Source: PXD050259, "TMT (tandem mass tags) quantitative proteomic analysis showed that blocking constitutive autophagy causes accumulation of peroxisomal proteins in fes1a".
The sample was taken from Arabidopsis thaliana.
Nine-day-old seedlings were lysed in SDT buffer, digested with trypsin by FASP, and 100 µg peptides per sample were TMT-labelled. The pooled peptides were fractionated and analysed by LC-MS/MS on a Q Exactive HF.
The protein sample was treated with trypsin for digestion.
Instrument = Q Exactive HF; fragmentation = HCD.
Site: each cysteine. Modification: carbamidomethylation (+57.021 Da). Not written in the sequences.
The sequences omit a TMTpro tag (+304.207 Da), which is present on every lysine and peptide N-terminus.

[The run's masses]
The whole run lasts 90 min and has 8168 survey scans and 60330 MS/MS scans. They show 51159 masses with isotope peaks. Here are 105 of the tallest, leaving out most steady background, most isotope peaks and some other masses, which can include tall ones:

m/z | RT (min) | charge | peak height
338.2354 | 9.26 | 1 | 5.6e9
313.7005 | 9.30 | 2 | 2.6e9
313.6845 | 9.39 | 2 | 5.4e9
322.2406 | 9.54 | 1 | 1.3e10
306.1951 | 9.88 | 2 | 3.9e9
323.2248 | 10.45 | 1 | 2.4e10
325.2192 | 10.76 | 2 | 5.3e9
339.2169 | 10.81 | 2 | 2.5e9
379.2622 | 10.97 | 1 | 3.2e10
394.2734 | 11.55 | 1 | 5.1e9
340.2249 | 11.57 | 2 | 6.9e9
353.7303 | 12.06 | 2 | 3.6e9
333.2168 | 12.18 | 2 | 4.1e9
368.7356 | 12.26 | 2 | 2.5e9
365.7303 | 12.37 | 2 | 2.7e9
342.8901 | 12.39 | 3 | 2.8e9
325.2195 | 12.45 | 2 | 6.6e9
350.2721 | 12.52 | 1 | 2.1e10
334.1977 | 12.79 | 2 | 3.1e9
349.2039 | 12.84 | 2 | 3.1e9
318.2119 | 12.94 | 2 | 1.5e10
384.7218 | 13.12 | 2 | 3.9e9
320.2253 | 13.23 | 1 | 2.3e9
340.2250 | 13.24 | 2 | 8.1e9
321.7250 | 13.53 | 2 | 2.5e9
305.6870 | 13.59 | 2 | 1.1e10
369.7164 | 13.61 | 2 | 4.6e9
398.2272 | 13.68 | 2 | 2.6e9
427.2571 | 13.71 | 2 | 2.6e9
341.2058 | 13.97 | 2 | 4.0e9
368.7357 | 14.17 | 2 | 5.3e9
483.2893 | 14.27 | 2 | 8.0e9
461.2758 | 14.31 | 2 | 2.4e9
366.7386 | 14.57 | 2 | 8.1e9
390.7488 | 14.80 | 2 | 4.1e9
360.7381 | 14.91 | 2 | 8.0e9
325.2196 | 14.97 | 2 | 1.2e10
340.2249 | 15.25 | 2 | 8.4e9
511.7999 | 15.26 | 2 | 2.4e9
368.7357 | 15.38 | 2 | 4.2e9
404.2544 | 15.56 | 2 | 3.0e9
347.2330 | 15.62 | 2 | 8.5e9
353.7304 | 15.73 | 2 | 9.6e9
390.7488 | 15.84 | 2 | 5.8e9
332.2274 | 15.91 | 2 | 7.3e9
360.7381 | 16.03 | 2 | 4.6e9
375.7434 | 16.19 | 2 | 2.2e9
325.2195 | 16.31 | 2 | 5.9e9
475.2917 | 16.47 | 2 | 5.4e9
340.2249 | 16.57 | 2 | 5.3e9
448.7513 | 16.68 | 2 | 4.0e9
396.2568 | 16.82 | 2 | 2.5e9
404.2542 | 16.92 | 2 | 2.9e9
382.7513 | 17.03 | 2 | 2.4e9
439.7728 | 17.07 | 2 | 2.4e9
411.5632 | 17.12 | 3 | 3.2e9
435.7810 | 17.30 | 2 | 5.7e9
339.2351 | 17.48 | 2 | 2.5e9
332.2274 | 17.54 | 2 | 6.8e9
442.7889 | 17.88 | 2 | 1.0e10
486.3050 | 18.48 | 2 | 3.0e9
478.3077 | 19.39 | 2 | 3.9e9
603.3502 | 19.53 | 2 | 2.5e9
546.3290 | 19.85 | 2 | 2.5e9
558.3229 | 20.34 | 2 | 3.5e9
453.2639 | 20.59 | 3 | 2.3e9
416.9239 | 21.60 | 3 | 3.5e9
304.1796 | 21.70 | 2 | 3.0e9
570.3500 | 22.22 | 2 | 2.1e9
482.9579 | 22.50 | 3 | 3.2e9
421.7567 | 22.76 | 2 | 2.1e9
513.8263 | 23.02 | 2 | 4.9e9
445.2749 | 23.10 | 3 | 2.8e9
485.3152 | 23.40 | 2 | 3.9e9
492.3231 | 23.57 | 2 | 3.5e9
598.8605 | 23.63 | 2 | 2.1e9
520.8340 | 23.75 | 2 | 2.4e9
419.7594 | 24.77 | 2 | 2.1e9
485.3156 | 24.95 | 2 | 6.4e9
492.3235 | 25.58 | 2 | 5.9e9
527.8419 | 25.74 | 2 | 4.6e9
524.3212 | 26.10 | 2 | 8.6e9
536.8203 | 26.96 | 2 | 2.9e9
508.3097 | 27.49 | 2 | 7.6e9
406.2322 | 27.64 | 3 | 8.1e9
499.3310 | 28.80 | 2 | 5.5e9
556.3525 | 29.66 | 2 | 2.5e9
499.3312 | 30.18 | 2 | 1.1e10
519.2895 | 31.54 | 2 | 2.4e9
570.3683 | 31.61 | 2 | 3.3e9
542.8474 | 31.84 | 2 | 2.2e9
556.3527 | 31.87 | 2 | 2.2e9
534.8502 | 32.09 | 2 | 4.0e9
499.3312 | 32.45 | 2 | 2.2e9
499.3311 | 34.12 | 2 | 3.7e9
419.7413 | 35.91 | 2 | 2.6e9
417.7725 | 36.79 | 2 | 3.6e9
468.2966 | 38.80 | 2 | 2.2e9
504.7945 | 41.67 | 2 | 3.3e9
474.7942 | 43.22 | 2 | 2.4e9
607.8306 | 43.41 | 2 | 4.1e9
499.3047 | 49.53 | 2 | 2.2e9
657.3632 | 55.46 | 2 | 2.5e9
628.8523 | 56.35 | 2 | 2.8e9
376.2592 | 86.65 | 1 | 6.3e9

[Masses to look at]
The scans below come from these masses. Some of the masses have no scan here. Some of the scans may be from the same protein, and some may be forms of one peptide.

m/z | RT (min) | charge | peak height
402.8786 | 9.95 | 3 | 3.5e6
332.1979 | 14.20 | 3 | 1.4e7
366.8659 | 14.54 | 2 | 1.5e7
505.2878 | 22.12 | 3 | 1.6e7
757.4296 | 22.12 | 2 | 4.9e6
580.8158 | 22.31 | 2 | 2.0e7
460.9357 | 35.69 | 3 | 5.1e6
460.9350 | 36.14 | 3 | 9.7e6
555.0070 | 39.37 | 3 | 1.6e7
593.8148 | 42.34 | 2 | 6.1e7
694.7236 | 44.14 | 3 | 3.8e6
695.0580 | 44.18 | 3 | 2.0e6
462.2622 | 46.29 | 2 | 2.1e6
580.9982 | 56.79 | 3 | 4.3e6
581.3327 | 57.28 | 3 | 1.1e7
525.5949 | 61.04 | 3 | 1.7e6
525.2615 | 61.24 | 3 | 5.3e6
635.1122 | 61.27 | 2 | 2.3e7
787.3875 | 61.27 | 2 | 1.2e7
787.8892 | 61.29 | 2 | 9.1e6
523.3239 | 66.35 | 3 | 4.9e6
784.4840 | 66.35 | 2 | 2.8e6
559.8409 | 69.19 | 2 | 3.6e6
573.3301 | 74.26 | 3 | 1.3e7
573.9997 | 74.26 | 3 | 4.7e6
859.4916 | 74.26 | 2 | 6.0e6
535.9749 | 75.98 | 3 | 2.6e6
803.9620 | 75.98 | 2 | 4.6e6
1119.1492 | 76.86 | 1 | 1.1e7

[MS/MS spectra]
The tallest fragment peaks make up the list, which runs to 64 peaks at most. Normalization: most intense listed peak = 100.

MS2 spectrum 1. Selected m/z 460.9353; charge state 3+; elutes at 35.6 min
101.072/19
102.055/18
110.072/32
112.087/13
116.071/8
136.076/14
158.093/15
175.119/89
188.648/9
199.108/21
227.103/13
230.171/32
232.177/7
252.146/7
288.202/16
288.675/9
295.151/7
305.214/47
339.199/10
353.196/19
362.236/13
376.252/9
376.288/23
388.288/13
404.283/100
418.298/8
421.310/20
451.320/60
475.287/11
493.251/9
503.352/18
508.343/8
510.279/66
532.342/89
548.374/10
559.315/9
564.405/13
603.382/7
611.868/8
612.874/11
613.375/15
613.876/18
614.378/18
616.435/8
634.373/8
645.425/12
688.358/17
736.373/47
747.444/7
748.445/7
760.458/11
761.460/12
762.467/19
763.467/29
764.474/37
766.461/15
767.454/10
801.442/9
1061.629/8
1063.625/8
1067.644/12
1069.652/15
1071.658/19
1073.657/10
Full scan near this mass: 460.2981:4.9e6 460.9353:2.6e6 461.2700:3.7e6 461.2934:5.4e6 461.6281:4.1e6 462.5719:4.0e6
Peak assignments:
* 175.12 = y1+
* 510.28 = y4+
* 736.37 = y6+
* 404.28 = b1+
* 532.34 = b2+
* 645.43 = b3+
* 158.09 = y1-NH3+
* 295.15 = y2-NH3+
* 493.25 = y4-NH3+
* 376.29 = a1+
* 101.07 = imm Q
* 102.06 = imm E
* 110.07 = imm H
* 112.09 = imm R-NH3
* 305.21 = whole tag
Suggested sequence: VQIPEPTHR [firm]

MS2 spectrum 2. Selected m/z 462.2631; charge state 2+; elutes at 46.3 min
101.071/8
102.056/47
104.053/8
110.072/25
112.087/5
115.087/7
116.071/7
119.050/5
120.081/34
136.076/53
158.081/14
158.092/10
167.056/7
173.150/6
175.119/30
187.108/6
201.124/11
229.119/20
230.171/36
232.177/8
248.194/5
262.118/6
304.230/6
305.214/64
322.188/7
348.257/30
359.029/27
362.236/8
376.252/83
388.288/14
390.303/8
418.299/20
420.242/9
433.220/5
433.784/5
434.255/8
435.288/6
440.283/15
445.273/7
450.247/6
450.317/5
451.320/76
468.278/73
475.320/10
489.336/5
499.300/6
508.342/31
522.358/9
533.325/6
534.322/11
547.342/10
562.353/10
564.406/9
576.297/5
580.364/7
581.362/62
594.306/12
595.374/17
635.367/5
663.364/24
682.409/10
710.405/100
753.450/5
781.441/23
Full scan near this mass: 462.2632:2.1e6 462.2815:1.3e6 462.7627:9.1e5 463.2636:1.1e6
Peak assignments: none made
Suggested sequence: no peptide assigned

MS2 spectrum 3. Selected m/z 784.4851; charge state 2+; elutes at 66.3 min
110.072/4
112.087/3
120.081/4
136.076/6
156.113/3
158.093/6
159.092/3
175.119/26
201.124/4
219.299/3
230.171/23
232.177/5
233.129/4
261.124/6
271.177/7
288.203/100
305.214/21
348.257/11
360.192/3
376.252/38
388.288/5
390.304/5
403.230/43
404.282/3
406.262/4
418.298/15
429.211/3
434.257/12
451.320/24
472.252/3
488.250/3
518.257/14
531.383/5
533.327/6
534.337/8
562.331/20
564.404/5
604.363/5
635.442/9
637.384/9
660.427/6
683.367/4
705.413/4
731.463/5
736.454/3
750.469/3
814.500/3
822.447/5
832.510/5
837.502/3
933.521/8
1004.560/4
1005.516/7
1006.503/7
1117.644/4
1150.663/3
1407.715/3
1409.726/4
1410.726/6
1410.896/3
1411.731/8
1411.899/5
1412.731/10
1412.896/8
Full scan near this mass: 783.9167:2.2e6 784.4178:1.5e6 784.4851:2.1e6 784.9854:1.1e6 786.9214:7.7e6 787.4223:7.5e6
Peak assignments:
* 451.32 = y1+
* 637.38 = y3+
* 736.45 = y4+
* 837.50 = y5+
* 1150.66 = y8+
* 418.30 = b1+
* 531.38 = b2+
* 660.43 = b3+
* 731.46 = b4+
* 832.51 = b5+
* 1117.64 = b8+
* 814.50 = b5-H2O+
* 390.30 = a1+
* 305.21 = whole tag
Suggested sequence: LLEATVGEK [good]
Likely interfering peptide: EVATLDALK [z=2] - b2+ 533.33, y2+ 564.40, b3+ 604.36, y3+ 635.44, b4+ 705.41, y4+ 750.47, b6+ 933.52, b7+ 1004.56

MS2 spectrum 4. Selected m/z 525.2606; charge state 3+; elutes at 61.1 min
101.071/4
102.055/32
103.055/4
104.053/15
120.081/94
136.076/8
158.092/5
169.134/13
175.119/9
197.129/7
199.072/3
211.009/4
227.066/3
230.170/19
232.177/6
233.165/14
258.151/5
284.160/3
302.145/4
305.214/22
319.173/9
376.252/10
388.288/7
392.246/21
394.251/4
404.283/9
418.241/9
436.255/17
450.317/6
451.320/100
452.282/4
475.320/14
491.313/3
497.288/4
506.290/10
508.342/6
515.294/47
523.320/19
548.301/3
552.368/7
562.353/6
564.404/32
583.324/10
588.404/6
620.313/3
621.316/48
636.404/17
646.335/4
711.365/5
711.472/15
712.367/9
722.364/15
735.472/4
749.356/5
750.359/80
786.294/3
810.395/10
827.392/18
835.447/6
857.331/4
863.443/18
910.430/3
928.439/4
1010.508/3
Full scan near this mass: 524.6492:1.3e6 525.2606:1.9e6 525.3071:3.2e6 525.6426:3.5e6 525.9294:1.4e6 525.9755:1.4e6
Peak assignments:
* 175.12 = y1+
* 319.17 = y3+
* 418.24 = y4+
* 515.29 = y5+
* 258.15 = y5++
* 646.34 = y6+
* 436.26 = b1+
* 583.32 = b2+
* 712.37 = b3+
* 827.39 = b4+
* 928.44 = b5+
* 158.09 = y1-NH3+
* 302.15 = y3-NH3+
* 497.29 = y5-H2O+
* 910.43 = b5-H2O+
* 284.16 = internal PVS
* 102.06 = imm E
* 104.05 = imm M
* 120.08 = imm F
* 305.21 = whole tag
Suggested sequence: MFEDTMPVSGR [firm]

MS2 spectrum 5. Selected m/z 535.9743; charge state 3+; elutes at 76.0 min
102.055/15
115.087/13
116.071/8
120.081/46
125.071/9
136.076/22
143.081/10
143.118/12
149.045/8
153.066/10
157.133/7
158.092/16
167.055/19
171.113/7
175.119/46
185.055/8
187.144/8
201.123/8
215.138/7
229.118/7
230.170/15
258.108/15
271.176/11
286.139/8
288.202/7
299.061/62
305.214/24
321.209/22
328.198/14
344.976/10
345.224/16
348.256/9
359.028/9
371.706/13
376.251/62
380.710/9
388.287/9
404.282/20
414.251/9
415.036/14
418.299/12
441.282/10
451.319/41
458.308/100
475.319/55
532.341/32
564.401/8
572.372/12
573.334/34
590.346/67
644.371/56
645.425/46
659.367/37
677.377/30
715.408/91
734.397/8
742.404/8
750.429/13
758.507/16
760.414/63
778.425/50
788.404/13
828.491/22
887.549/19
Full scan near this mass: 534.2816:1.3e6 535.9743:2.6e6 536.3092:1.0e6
Peak assignments:
* 175.12 = y1+
* 288.20 = y2+
* 345.22 = y3+
* 458.31 = y4+
* 573.33 = y5+
* 644.37 = y6+
* 715.41 = y7+
* 828.49 = y8+
* 376.25 = b1+
* 475.32 = b2+
* 590.35 = b3+
* 677.38 = b4+
* 778.43 = b5+
* 158.09 = y1-NH3+
* 271.18 = y2-NH3+
* 328.20 = y3-NH3+
* 441.28 = y4-NH3+
* 659.37 = b4-H2O+
* 760.41 = b5-H2O+
* 348.26 = a1+
* 750.43 = a5+
* 115.09 = internal AA-CO
* 143.08 = internal AA
* 143.12 = internal LG-CO
* 171.11 = internal LG
* 187.14 = internal TL-CO
* 201.12 = internal DL-CO
* 215.14 = internal TL
* 229.12 = internal DL
* 258.11 = internal AAD
* 286.14 = internal DLG
* 305.21 = whole tag
Suggested sequence: AVDSTLAADLGLR [firm]

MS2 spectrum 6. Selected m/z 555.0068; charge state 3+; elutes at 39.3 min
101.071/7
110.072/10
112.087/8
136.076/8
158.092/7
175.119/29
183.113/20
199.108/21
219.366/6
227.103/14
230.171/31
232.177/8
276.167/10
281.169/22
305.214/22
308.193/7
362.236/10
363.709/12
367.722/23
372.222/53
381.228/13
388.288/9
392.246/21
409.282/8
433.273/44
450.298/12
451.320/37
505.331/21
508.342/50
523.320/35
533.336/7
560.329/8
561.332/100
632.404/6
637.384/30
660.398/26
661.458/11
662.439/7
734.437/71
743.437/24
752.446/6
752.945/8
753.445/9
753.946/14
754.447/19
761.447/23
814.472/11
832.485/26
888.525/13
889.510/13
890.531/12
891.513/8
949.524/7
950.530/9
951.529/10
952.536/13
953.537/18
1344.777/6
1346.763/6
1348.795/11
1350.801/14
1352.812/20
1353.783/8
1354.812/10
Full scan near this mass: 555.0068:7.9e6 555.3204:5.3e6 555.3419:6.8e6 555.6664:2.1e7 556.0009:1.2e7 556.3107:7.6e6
Peak assignments:
* 451.32 = y1+
* 661.46 = y3+
* 409.28 = y4++
* 392.25 = b1+
* 505.33 = b2+
* 112.09 = imm R-NH3
* 305.21 = whole tag
Suggested sequence: SIPEDRPLK [good]
Likely interfering peptide: GAQVTAVPEGK [z=3] - b2+ 433.27, y2+ 508.34, b3+ 561.33, y3+ 637.38, b4+ 660.40, y4+ 734.44, b5+ 761.45, b6+ 832.49

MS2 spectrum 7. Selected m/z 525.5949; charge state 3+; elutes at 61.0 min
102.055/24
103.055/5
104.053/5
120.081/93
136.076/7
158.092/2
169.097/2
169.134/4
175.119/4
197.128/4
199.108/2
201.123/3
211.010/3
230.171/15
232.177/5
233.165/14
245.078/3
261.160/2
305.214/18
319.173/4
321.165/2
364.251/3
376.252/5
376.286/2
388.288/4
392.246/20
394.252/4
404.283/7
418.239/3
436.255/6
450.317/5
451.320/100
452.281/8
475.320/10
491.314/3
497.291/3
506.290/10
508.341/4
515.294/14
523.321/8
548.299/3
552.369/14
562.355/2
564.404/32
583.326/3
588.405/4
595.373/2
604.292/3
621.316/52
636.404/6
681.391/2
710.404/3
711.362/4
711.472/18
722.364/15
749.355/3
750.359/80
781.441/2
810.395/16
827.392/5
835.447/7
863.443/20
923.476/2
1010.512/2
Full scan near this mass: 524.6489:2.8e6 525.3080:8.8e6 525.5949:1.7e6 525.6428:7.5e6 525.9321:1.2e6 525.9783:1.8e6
Peak assignments:
* 175.12 = y1+
* 319.17 = y3+
* 418.24 = y4+
* 515.29 = y5+
* 436.26 = b1+
* 583.33 = b2+
* 827.39 = b4+
* 158.09 = y1-NH3+
* 102.06 = imm E
* 104.05 = imm M
* 120.08 = imm F
* 305.21 = whole tag
Suggested sequence: MFEDTMPVSGR at M+1 [good]

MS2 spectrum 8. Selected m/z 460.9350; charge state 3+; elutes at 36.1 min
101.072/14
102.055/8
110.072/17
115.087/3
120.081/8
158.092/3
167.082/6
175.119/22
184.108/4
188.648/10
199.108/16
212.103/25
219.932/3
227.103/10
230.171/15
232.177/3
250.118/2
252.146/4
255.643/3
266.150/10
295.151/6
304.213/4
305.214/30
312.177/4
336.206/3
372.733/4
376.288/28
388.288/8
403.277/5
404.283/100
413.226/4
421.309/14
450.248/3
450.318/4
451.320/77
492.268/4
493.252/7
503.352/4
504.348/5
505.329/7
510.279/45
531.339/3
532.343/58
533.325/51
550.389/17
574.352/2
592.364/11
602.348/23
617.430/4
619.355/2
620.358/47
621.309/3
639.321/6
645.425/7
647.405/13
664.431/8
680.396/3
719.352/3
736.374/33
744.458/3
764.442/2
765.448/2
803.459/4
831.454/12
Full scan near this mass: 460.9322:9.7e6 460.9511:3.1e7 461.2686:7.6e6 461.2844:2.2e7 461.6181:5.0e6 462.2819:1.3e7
Same precursor as scan 1. The peaks in common include that scan's b1+, b2+, b3+, y1+, y4+ and y6+.
Peak assignments:
* 175.12 = y1+
* 312.18 = y2+
* 413.23 = y3+
* 510.28 = y4+
* 255.64 = y4++
* 639.32 = y5+
* 736.37 = y6+
* 404.28 = b1+
* 532.34 = b2+
* 645.43 = b3+
* 158.09 = y1-NH3+
* 295.15 = y2-NH3+
* 492.27 = y4-H2O+
* 493.25 = y4-NH3+
* 621.31 = y5-H2O+
* 719.35 = y6-NH3+
* 831.45 = y7-H2O+
* 376.29 = a1+
* 504.35 = a2+
* 617.43 = a3+
* 199.11 = internal PT
* 227.10 = internal PE
* 101.07 = imm Q
* 102.06 = imm E
* 110.07 = imm H
* 305.21 = whole tag
Suggested sequence: VQIPEPTHR [firm]

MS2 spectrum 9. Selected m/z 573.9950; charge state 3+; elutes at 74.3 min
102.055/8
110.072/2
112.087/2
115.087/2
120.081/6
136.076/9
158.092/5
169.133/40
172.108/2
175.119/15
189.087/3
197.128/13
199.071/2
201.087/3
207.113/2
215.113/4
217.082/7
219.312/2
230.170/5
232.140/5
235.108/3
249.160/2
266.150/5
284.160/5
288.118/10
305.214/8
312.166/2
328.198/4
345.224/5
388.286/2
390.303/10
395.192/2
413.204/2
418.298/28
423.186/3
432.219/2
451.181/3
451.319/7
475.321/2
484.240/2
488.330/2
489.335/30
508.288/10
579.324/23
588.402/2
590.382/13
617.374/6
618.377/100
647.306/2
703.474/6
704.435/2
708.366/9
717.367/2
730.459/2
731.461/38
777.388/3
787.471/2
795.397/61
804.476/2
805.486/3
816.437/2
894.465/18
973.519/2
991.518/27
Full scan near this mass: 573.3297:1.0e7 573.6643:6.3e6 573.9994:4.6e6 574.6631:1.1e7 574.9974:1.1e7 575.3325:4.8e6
Peak assignments:
* 175.12 = y1+
* 432.22 = y4+
* 266.15 = y5++
* 418.30 = b1+
* 489.34 = b2+
* 588.40 = b3+
* 804.48 = b5+
* 158.09 = y1-NH3+
* 390.30 = a1+
* 102.06 = imm E
* 112.09 = imm R-NH3
* 305.21 = whole tag
* 805.49 = b5+ isotope
Suggested sequence: IAVDTVVN[Deamidated]AVGAER at M+1 [fair]; IAVDTVVNAVGAER at M+2 [speculative]
The 1 Da shift has two readings: isotope or deamidation.

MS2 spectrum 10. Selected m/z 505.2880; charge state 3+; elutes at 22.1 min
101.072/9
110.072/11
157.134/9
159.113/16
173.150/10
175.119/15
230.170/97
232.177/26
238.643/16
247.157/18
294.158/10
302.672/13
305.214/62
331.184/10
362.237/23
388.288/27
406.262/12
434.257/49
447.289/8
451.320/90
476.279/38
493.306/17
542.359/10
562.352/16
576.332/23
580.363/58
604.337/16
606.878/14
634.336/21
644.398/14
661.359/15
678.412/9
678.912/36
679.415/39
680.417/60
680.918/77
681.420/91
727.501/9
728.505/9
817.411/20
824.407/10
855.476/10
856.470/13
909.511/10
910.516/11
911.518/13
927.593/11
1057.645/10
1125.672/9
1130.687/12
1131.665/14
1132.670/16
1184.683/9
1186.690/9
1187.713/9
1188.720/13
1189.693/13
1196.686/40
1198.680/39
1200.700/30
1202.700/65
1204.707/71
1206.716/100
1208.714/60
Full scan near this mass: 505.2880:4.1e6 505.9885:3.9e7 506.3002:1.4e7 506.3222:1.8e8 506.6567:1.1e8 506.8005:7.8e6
Peak assignments:
* 451.32 = y1+
* 580.36 = y2+
* 910.52 = y6+
* 362.24 = b1+
* 476.28 = b2+
* 604.34 = b3+
* 661.36 = b4+
* 562.35 = y2-H2O+
* 817.41 = b6-H2O+
* 101.07 = imm Q
* 305.21 = whole tag
Suggested sequence: GNQGSSVEK [firm]

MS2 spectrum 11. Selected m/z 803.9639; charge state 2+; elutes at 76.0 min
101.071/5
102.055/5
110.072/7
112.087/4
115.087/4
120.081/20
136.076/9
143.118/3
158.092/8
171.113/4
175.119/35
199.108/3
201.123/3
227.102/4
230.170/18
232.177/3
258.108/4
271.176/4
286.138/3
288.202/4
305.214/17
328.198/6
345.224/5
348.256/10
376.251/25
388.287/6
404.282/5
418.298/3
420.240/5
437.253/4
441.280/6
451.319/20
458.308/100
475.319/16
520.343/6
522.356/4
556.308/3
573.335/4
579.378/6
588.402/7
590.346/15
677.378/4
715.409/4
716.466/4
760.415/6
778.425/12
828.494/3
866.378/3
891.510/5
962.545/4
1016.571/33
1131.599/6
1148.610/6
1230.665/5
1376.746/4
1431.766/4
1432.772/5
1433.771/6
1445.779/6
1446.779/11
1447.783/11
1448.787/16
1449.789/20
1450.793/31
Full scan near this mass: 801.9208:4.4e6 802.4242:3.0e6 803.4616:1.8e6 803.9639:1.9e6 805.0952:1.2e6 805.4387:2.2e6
Peak assignments:
* 175.12 = y1+
* 288.20 = y2+
* 345.22 = y3+
* 458.31 = y4+
* 573.34 = y5+
* 715.41 = y7+
* 828.49 = y8+
* 1016.57 = y10+
* 1131.60 = y11+
* 1230.67 = y12+
* 376.25 = b1+
* 475.32 = b2+
* 590.35 = b3+
* 677.38 = b4+
* 778.43 = b5+
* 891.51 = b6+
* 962.55 = b7+
* 1148.61 = b9+
* 158.09 = y1-NH3+
* 271.18 = y2-NH3+
* 328.20 = y3-NH3+
* 441.28 = y4-NH3+
* 556.31 = y5-NH3+
* 760.42 = b5-H2O+
* 348.26 = a1+
* 143.12 = internal LG-CO
* 171.11 = internal LG
* 258.11 = internal AAD
* 286.14 = internal DLG
* 112.09 = imm R-NH3
* 305.21 = whole tag
Suggested sequence: AVDSTLAADLGLR at M+1 [firm]

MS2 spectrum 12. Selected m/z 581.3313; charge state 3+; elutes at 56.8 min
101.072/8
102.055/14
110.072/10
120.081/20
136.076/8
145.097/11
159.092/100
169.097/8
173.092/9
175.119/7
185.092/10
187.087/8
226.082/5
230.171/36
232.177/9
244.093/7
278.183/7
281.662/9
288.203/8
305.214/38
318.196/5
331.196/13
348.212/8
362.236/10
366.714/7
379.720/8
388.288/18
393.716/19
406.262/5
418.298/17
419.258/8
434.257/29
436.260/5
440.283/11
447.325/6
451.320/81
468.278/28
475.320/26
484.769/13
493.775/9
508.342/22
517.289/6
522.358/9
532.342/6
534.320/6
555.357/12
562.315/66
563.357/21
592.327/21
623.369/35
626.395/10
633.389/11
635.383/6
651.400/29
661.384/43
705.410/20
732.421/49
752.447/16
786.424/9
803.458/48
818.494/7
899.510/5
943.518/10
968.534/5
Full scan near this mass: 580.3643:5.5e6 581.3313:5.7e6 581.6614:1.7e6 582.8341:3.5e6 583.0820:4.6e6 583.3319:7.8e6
Peak assignments:
* 451.32 = y1+
* 651.40 = y3+
* 752.45 = y4+
* 434.26 = b1+
* 562.32 = b2+
* 661.38 = b3+
* 732.42 = b4+
* 803.46 = b5+
* 406.26 = a1+
* 534.32 = a2+
* 633.39 = a3+
* 145.10 = internal TA-CO
* 173.09 = internal TA
* 101.07 = imm Q
* 102.06 = imm E
* 159.09 = imm W
* 305.21 = whole tag
Suggested sequence: EQVAAWTAEK at M+1 [firm]

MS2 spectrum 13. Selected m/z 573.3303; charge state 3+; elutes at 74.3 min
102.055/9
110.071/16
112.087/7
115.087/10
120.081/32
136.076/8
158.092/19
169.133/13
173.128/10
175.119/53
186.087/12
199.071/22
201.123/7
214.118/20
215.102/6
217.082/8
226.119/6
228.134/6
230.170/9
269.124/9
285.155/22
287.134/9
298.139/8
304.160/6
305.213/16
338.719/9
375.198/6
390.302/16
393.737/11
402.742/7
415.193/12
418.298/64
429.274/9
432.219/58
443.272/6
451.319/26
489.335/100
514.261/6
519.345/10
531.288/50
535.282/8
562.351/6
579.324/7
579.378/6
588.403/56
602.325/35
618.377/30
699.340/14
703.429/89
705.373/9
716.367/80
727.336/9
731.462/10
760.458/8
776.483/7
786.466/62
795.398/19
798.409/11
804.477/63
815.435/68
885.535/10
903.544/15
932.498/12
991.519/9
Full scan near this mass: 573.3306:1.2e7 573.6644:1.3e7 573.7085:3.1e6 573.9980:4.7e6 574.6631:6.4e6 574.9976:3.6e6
Peak assignments:
* 175.12 = y1+
* 304.16 = y2+
* 375.20 = y3+
* 432.22 = y4+
* 531.29 = y5+
* 602.33 = y6+
* 716.37 = y7+
* 815.44 = y8+
* 418.30 = b1+
* 489.34 = b2+
* 588.40 = b3+
* 703.43 = b4+
* 804.48 = b5+
* 903.54 = b6+
* 158.09 = y1-NH3+
* 287.13 = y2-NH3+
* 415.19 = y4-NH3+
* 514.26 = y5-NH3+
* 699.34 = y7-NH3+
* 798.41 = y8-NH3+
* 786.47 = b5-H2O+
* 885.54 = b6-H2O+
* 390.30 = a1+
* 776.48 = a5+
* 173.13 = internal TV-CO
* 186.09 = internal NA
* 199.07 = internal DT-H2O
* 201.12 = internal TV
* 214.12 = internal VN
* 215.10 = internal VD
* 217.08 = internal DT
* 228.13 = internal AVG
* 285.16 = internal VNA
* 102.06 = imm E
* 112.09 = imm R-NH3
* 305.21 = whole tag
Suggested sequence: IAVDTVVNAVGAER [firm]

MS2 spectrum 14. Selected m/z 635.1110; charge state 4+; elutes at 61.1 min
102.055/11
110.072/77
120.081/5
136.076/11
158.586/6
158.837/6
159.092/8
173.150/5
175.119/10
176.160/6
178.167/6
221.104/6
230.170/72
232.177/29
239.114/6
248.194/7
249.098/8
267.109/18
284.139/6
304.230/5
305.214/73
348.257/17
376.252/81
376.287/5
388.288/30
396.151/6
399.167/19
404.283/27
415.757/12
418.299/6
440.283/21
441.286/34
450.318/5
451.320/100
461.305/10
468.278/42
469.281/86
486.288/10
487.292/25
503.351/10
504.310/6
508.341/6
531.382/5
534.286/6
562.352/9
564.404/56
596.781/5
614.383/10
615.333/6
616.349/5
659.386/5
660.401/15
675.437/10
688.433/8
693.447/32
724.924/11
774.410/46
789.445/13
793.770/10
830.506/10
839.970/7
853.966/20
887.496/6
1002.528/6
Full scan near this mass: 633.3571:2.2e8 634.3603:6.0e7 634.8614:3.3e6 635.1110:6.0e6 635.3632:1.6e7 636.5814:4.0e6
Peak assignments:
* 451.32 = y1+
* 564.40 = y2+
* 693.45 = y3+
* 830.51 = y4+
* 415.76 = y4++
* 376.25 = b1+
* 659.39 = b3+
* 774.41 = b4+
* 887.50 = b5+
* 660.40 = b6++
* 724.92 = b7++
* 789.45 = b8++
* 853.97 = b9++
* 615.33 = b10+++
* 675.44 = y3-H2O+
* 348.26 = a1+
* 239.11 = internal EH-CO
* 249.10 = internal EH-H2O
* 267.11 = internal EH
* 284.14 = internal PW
* 396.15 = internal EEH
* 399.17 = internal PWD
* 562.35 = internal KE
* 102.06 = imm E
* 110.07 = imm H
* 159.09 = imm W
* 305.21 = whole tag
Suggested sequence: APWDIKEEEHEIK at M+1 [firm]

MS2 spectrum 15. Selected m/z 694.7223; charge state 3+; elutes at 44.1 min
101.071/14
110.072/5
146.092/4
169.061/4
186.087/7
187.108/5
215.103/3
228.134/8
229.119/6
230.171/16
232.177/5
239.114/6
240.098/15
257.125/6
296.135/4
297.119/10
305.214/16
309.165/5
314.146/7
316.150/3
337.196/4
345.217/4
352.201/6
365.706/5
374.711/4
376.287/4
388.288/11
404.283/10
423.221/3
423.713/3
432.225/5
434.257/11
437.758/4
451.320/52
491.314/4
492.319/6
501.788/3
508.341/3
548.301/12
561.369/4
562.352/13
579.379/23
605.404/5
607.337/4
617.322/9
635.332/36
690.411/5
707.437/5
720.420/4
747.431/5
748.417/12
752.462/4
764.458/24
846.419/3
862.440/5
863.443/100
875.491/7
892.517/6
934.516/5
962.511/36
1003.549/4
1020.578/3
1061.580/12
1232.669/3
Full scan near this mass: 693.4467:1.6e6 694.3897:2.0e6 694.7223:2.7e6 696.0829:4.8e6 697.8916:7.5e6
Peak assignments:
* 451.32 = y1+
* 579.38 = y2+
* 707.44 = y3+
* 764.46 = y4+
* 892.52 = y5+
* 1020.58 = y6+
* 434.26 = b1+
* 548.30 = b2+
* 635.33 = b3+
* 748.42 = b4+
* 863.44 = b5+
* 962.51 = b6+
* 1061.58 = b7+
* 561.37 = y2-H2O+
* 562.35 = y2-NH3+
* 690.41 = y3-NH3+
* 747.43 = y4-NH3+
* 875.49 = y5-NH3+
* 1003.55 = y6-NH3+
* 617.32 = b3-H2O+
* 846.42 = b5-NH3+
* 607.34 = a3+
* 720.42 = a4+
* 934.52 = a6+
* 186.09 = internal QG
* 187.11 = internal DV-CO
* 215.10 = internal DV
* 228.13 = internal VQ
* 229.12 = internal ID
* 257.13 = internal QQ
* 314.15 = internal QQG
* 316.15 = internal SID
* 101.07 = imm Q
* 305.21 = whole tag
Suggested sequence: ENSIDVVQQGQQK at M+1 [firm]

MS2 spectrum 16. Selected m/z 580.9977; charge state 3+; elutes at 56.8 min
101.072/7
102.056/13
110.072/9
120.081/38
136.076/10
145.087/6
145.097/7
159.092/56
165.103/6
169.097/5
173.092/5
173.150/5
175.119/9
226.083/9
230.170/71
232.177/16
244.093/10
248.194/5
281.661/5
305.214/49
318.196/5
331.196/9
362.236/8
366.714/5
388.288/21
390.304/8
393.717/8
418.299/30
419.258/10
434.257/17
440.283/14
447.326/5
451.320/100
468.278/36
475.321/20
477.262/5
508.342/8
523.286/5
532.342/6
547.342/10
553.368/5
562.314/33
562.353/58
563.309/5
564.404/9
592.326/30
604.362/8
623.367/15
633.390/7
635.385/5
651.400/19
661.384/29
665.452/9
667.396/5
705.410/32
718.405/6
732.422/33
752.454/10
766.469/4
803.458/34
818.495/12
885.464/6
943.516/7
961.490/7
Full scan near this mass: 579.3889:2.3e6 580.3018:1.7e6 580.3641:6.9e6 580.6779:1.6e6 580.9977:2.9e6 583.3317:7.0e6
Peak assignments:
* 451.32 = y1+
* 651.40 = y3+
* 752.45 = y4+
* 434.26 = b1+
* 562.31 = b2+
* 661.38 = b3+
* 732.42 = b4+
* 803.46 = b5+
* 562.35 = y2-H2O+
* 633.39 = a3+
* 101.07 = imm Q
* 102.06 = imm E
* 159.09 = imm W
* 305.21 = whole tag
Suggested sequence: EQVAAWTAEK [firm]

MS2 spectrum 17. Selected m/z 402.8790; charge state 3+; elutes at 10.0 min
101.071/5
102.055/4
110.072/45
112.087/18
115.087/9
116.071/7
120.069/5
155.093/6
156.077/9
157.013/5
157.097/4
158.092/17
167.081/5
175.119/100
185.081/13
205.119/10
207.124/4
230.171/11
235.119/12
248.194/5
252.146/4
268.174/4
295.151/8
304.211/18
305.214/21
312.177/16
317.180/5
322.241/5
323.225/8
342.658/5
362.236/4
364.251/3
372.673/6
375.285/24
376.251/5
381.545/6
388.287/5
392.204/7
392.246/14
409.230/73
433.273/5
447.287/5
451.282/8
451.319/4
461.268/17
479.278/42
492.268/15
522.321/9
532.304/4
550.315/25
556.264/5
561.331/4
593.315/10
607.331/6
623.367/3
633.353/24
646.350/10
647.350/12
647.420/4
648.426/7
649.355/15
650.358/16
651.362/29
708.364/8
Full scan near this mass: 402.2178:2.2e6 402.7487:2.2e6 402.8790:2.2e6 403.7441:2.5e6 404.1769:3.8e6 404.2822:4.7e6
Peak assignments:
* 175.12 = y1+
* 312.18 = y2+
* 409.23 = y3+
* 205.12 = y3++
* 556.26 = y4+
* 392.25 = b1+
* 479.28 = b2+
* 550.32 = b3+
* 651.36 = b4+
* 158.09 = y1-NH3+
* 295.15 = y2-NH3+
* 392.20 = y3-NH3+
* 492.27 = y4-CH4SO+
* 593.32 = y5-CH4SO+
* 461.27 = b2-H2O+
* 532.30 = b3-H2O+
* 633.35 = b4-H2O+
* 364.25 = a1+
* 451.28 = a2+
* 522.32 = a3+
* 623.37 = a4+
* 381.55 = prec-CH4SO+++
* 207.12 = internal PH-CO
* 235.12 = internal PH
* 110.07 = imm H
* 112.09 = imm R-NH3
* 305.21 = whole tag
Suggested sequence: SSATM[Oxidation]PHR [firm]

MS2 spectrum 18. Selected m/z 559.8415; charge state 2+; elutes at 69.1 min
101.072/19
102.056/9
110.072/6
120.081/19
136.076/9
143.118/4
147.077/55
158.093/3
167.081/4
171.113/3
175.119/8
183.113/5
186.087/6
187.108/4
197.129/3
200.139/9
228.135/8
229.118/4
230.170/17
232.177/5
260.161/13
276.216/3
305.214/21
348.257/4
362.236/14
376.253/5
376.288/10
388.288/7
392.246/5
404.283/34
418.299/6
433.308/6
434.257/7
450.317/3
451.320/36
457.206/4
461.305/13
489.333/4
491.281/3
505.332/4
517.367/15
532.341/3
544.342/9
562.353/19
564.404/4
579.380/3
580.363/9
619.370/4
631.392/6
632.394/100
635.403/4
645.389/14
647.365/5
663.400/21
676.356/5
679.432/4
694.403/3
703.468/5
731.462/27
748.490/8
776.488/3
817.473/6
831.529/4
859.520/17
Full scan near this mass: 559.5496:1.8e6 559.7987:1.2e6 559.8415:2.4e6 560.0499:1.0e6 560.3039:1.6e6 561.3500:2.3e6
Peak assignments:
* 147.08 = y1+
* 260.16 = y2+
* 404.28 = b1+
* 517.37 = b2+
* 632.39 = b3+
* 731.46 = b4+
* 859.52 = b5+
* 376.29 = a1+
* 703.47 = a4+
* 831.53 = a5+
* 101.07 = imm Q
* 305.21 = whole tag
Suggested sequence: VIDVQIQ [good]

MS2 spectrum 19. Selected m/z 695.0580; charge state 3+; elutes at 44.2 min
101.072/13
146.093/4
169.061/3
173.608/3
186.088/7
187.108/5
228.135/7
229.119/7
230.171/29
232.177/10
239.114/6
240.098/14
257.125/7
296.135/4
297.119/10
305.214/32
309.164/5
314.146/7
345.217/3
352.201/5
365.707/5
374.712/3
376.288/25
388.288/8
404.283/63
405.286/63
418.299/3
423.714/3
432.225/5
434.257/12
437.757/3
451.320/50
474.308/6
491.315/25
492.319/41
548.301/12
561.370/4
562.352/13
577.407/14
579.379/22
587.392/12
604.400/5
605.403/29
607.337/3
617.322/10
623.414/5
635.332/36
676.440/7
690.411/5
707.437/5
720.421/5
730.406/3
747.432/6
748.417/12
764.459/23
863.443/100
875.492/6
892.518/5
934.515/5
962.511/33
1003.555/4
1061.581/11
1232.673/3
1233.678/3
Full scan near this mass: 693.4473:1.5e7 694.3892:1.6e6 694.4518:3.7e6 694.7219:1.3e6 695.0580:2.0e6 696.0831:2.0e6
Peak assignments:
* 451.32 = y1+
* 579.38 = y2+
* 707.44 = y3+
* 764.46 = y4+
* 892.52 = y5+
* 434.26 = b1+
* 548.30 = b2+
* 635.33 = b3+
* 748.42 = b4+
* 863.44 = b5+
* 962.51 = b6+
* 1061.58 = b7+
* 561.37 = y2-H2O+
* 562.35 = y2-NH3+
* 690.41 = y3-NH3+
* 747.43 = y4-NH3+
* 875.49 = y5-NH3+
* 1003.56 = y6-NH3+
* 617.32 = b3-H2O+
* 730.41 = b4-H2O+
* 607.34 = a3+
* 720.42 = a4+
* 934.52 = a6+
* 186.09 = internal QG
* 228.14 = internal VQ
* 229.12 = internal ID
* 257.13 = internal QQ
* 314.15 = internal QQG
* 101.07 = imm Q
* 305.21 = whole tag
Suggested sequence: ENSIDVVQQGQQK at M+2 [firm]

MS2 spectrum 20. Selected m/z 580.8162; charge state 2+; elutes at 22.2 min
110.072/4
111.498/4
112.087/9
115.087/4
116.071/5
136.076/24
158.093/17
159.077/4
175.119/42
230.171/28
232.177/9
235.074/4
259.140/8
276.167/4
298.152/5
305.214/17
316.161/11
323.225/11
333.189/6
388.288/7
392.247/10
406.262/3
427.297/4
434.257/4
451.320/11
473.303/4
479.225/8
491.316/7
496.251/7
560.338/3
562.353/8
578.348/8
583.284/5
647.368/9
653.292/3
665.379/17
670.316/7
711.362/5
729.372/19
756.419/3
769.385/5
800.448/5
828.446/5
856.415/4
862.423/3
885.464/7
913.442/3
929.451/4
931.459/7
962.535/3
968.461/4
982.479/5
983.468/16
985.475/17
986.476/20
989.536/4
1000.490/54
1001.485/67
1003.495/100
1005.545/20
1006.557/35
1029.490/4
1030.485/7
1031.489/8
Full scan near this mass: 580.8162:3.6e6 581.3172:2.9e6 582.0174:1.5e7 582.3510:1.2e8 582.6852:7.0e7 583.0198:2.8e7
Peak assignments:
* 175.12 = y1+
* 276.17 = y2+
* 333.19 = y3+
* 496.25 = y4+
* 583.28 = y5+
* 670.32 = y6+
* 769.39 = y7+
* 392.25 = b1+
* 491.32 = b2+
* 578.35 = b3+
* 665.38 = b4+
* 828.45 = b5+
* 885.46 = b6+
* 158.09 = y1-NH3+
* 259.14 = y2-NH3+
* 316.16 = y3-NH3+
* 479.23 = y4-NH3+
* 653.29 = y6-NH3+
* 473.30 = b2-H2O+
* 560.34 = b3-H2O+
* 647.37 = b4-H2O+
* 800.45 = a5+
* 112.09 = imm R-NH3
* 136.08 = imm Y
* 305.21 = whole tag
Suggested sequence: SVSSYGTR [firm]

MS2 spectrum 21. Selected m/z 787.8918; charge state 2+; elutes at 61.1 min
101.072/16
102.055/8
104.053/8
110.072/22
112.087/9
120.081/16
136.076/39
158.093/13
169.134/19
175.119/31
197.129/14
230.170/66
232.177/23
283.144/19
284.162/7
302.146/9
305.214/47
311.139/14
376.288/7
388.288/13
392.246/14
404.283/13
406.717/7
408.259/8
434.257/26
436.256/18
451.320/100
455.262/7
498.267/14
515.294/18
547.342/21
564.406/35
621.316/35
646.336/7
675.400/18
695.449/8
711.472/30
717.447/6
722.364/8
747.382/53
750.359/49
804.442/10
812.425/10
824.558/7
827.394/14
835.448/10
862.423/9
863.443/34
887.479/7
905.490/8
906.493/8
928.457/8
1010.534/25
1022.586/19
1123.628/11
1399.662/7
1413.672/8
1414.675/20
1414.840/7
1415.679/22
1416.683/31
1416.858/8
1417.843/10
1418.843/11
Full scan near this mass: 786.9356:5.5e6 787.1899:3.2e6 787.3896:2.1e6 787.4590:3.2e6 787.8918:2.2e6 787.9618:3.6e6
Peak assignments:
* 175.12 = y1+
* 515.29 = y5+
* 646.34 = y6+
* 747.38 = y7+
* 862.42 = y8+
* 436.26 = b1+
* 827.39 = b4+
* 1399.66 = b10+
* 158.09 = y1-NH3+
* 302.15 = y3-NH3+
* 498.27 = y5-NH3+
* 408.26 = a1+
* 102.06 = imm E
* 104.05 = imm M
* 112.09 = imm R-NH3
* 120.08 = imm F
* 305.21 = whole tag
Suggested sequence: MFEDTMPVSGR at M+1 [firm]

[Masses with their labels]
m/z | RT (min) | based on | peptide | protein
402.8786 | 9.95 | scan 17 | SSATM[Oxidation]PHR | AN
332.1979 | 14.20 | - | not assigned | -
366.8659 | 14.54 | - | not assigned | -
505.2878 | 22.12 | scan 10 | GNQGSSVEK | HSP21
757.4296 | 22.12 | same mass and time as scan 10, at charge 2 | GNQGSSVEK | HSP21
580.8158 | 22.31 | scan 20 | SVSSYGTR | HSP21 (or a close relative)
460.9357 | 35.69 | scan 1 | VQIPEPTHR | UBP14
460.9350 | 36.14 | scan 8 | VQIPEPTHR | UBP14
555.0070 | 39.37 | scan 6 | SIPEDRPLK | UBP14
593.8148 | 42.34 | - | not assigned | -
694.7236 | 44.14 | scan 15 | ENSIDVVQQGQQK at M+1 | HSP21
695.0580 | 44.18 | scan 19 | ENSIDVVQQGQQK at M+2 | HSP21
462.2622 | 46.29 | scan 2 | not assigned | -
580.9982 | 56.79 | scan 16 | EQVAAWTAEK | UBP14
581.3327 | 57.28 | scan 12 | EQVAAWTAEK at M+1 | UBP14
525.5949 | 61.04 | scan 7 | MFEDTMPVSGR at M+1 | HSP21
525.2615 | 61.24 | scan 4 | MFEDTMPVSGR | HSP21
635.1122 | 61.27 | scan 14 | APWDIKEEEHEIK at M+1 | HSP21
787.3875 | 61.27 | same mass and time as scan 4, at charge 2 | MFEDTMPVSGR | HSP21
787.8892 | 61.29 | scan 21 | MFEDTMPVSGR at M+1 | HSP21
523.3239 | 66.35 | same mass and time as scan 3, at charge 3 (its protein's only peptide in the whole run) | LLEATVGEK | UGT84A3 (or a close relative) (rests on one peptide)
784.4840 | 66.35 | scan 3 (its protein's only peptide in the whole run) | LLEATVGEK | UGT84A3 (or a close relative) (rests on one peptide)
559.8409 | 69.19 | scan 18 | VIDVQIQ | HSP21
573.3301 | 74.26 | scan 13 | IAVDTVVNAVGAER | UBP14
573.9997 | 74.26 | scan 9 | IAVDTVVN[Deamidated]AVGAER at M+1 (uncertain) | UBP14
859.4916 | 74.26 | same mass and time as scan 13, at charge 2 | IAVDTVVNAVGAER | UBP14
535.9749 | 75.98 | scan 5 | AVDSTLAADLGLR | AN
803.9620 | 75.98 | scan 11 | AVDSTLAADLGLR at M+1 | AN
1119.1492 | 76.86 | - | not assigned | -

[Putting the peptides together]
- Scans 1, 6, 8, 9, 12, 13 and 16: 4 peptides of Ubiquitin carboxyl-terminal hydrolase 14 (UBP14, Q8L6Y1). These scans cover residues 11-19, 74-82, 130-143 and 145-154 of its 797 residues.
- Scans 4, 7, 10, 14, 15, 18, 19, 20 and 21: 6 peptides of Heat shock protein 21, chloroplastic (HSP21, P31170). These scans cover residues 49-70, 105-115, 127-139, 180-187 and 221-227 of its 227 residues. 1 of the peptides could also come from a close relative.
- Scans 5, 11 and 17: 2 peptides of C-terminal binding protein AN (AN, O23702). These scans cover residues 6-13 and 95-107 of its 636 residues.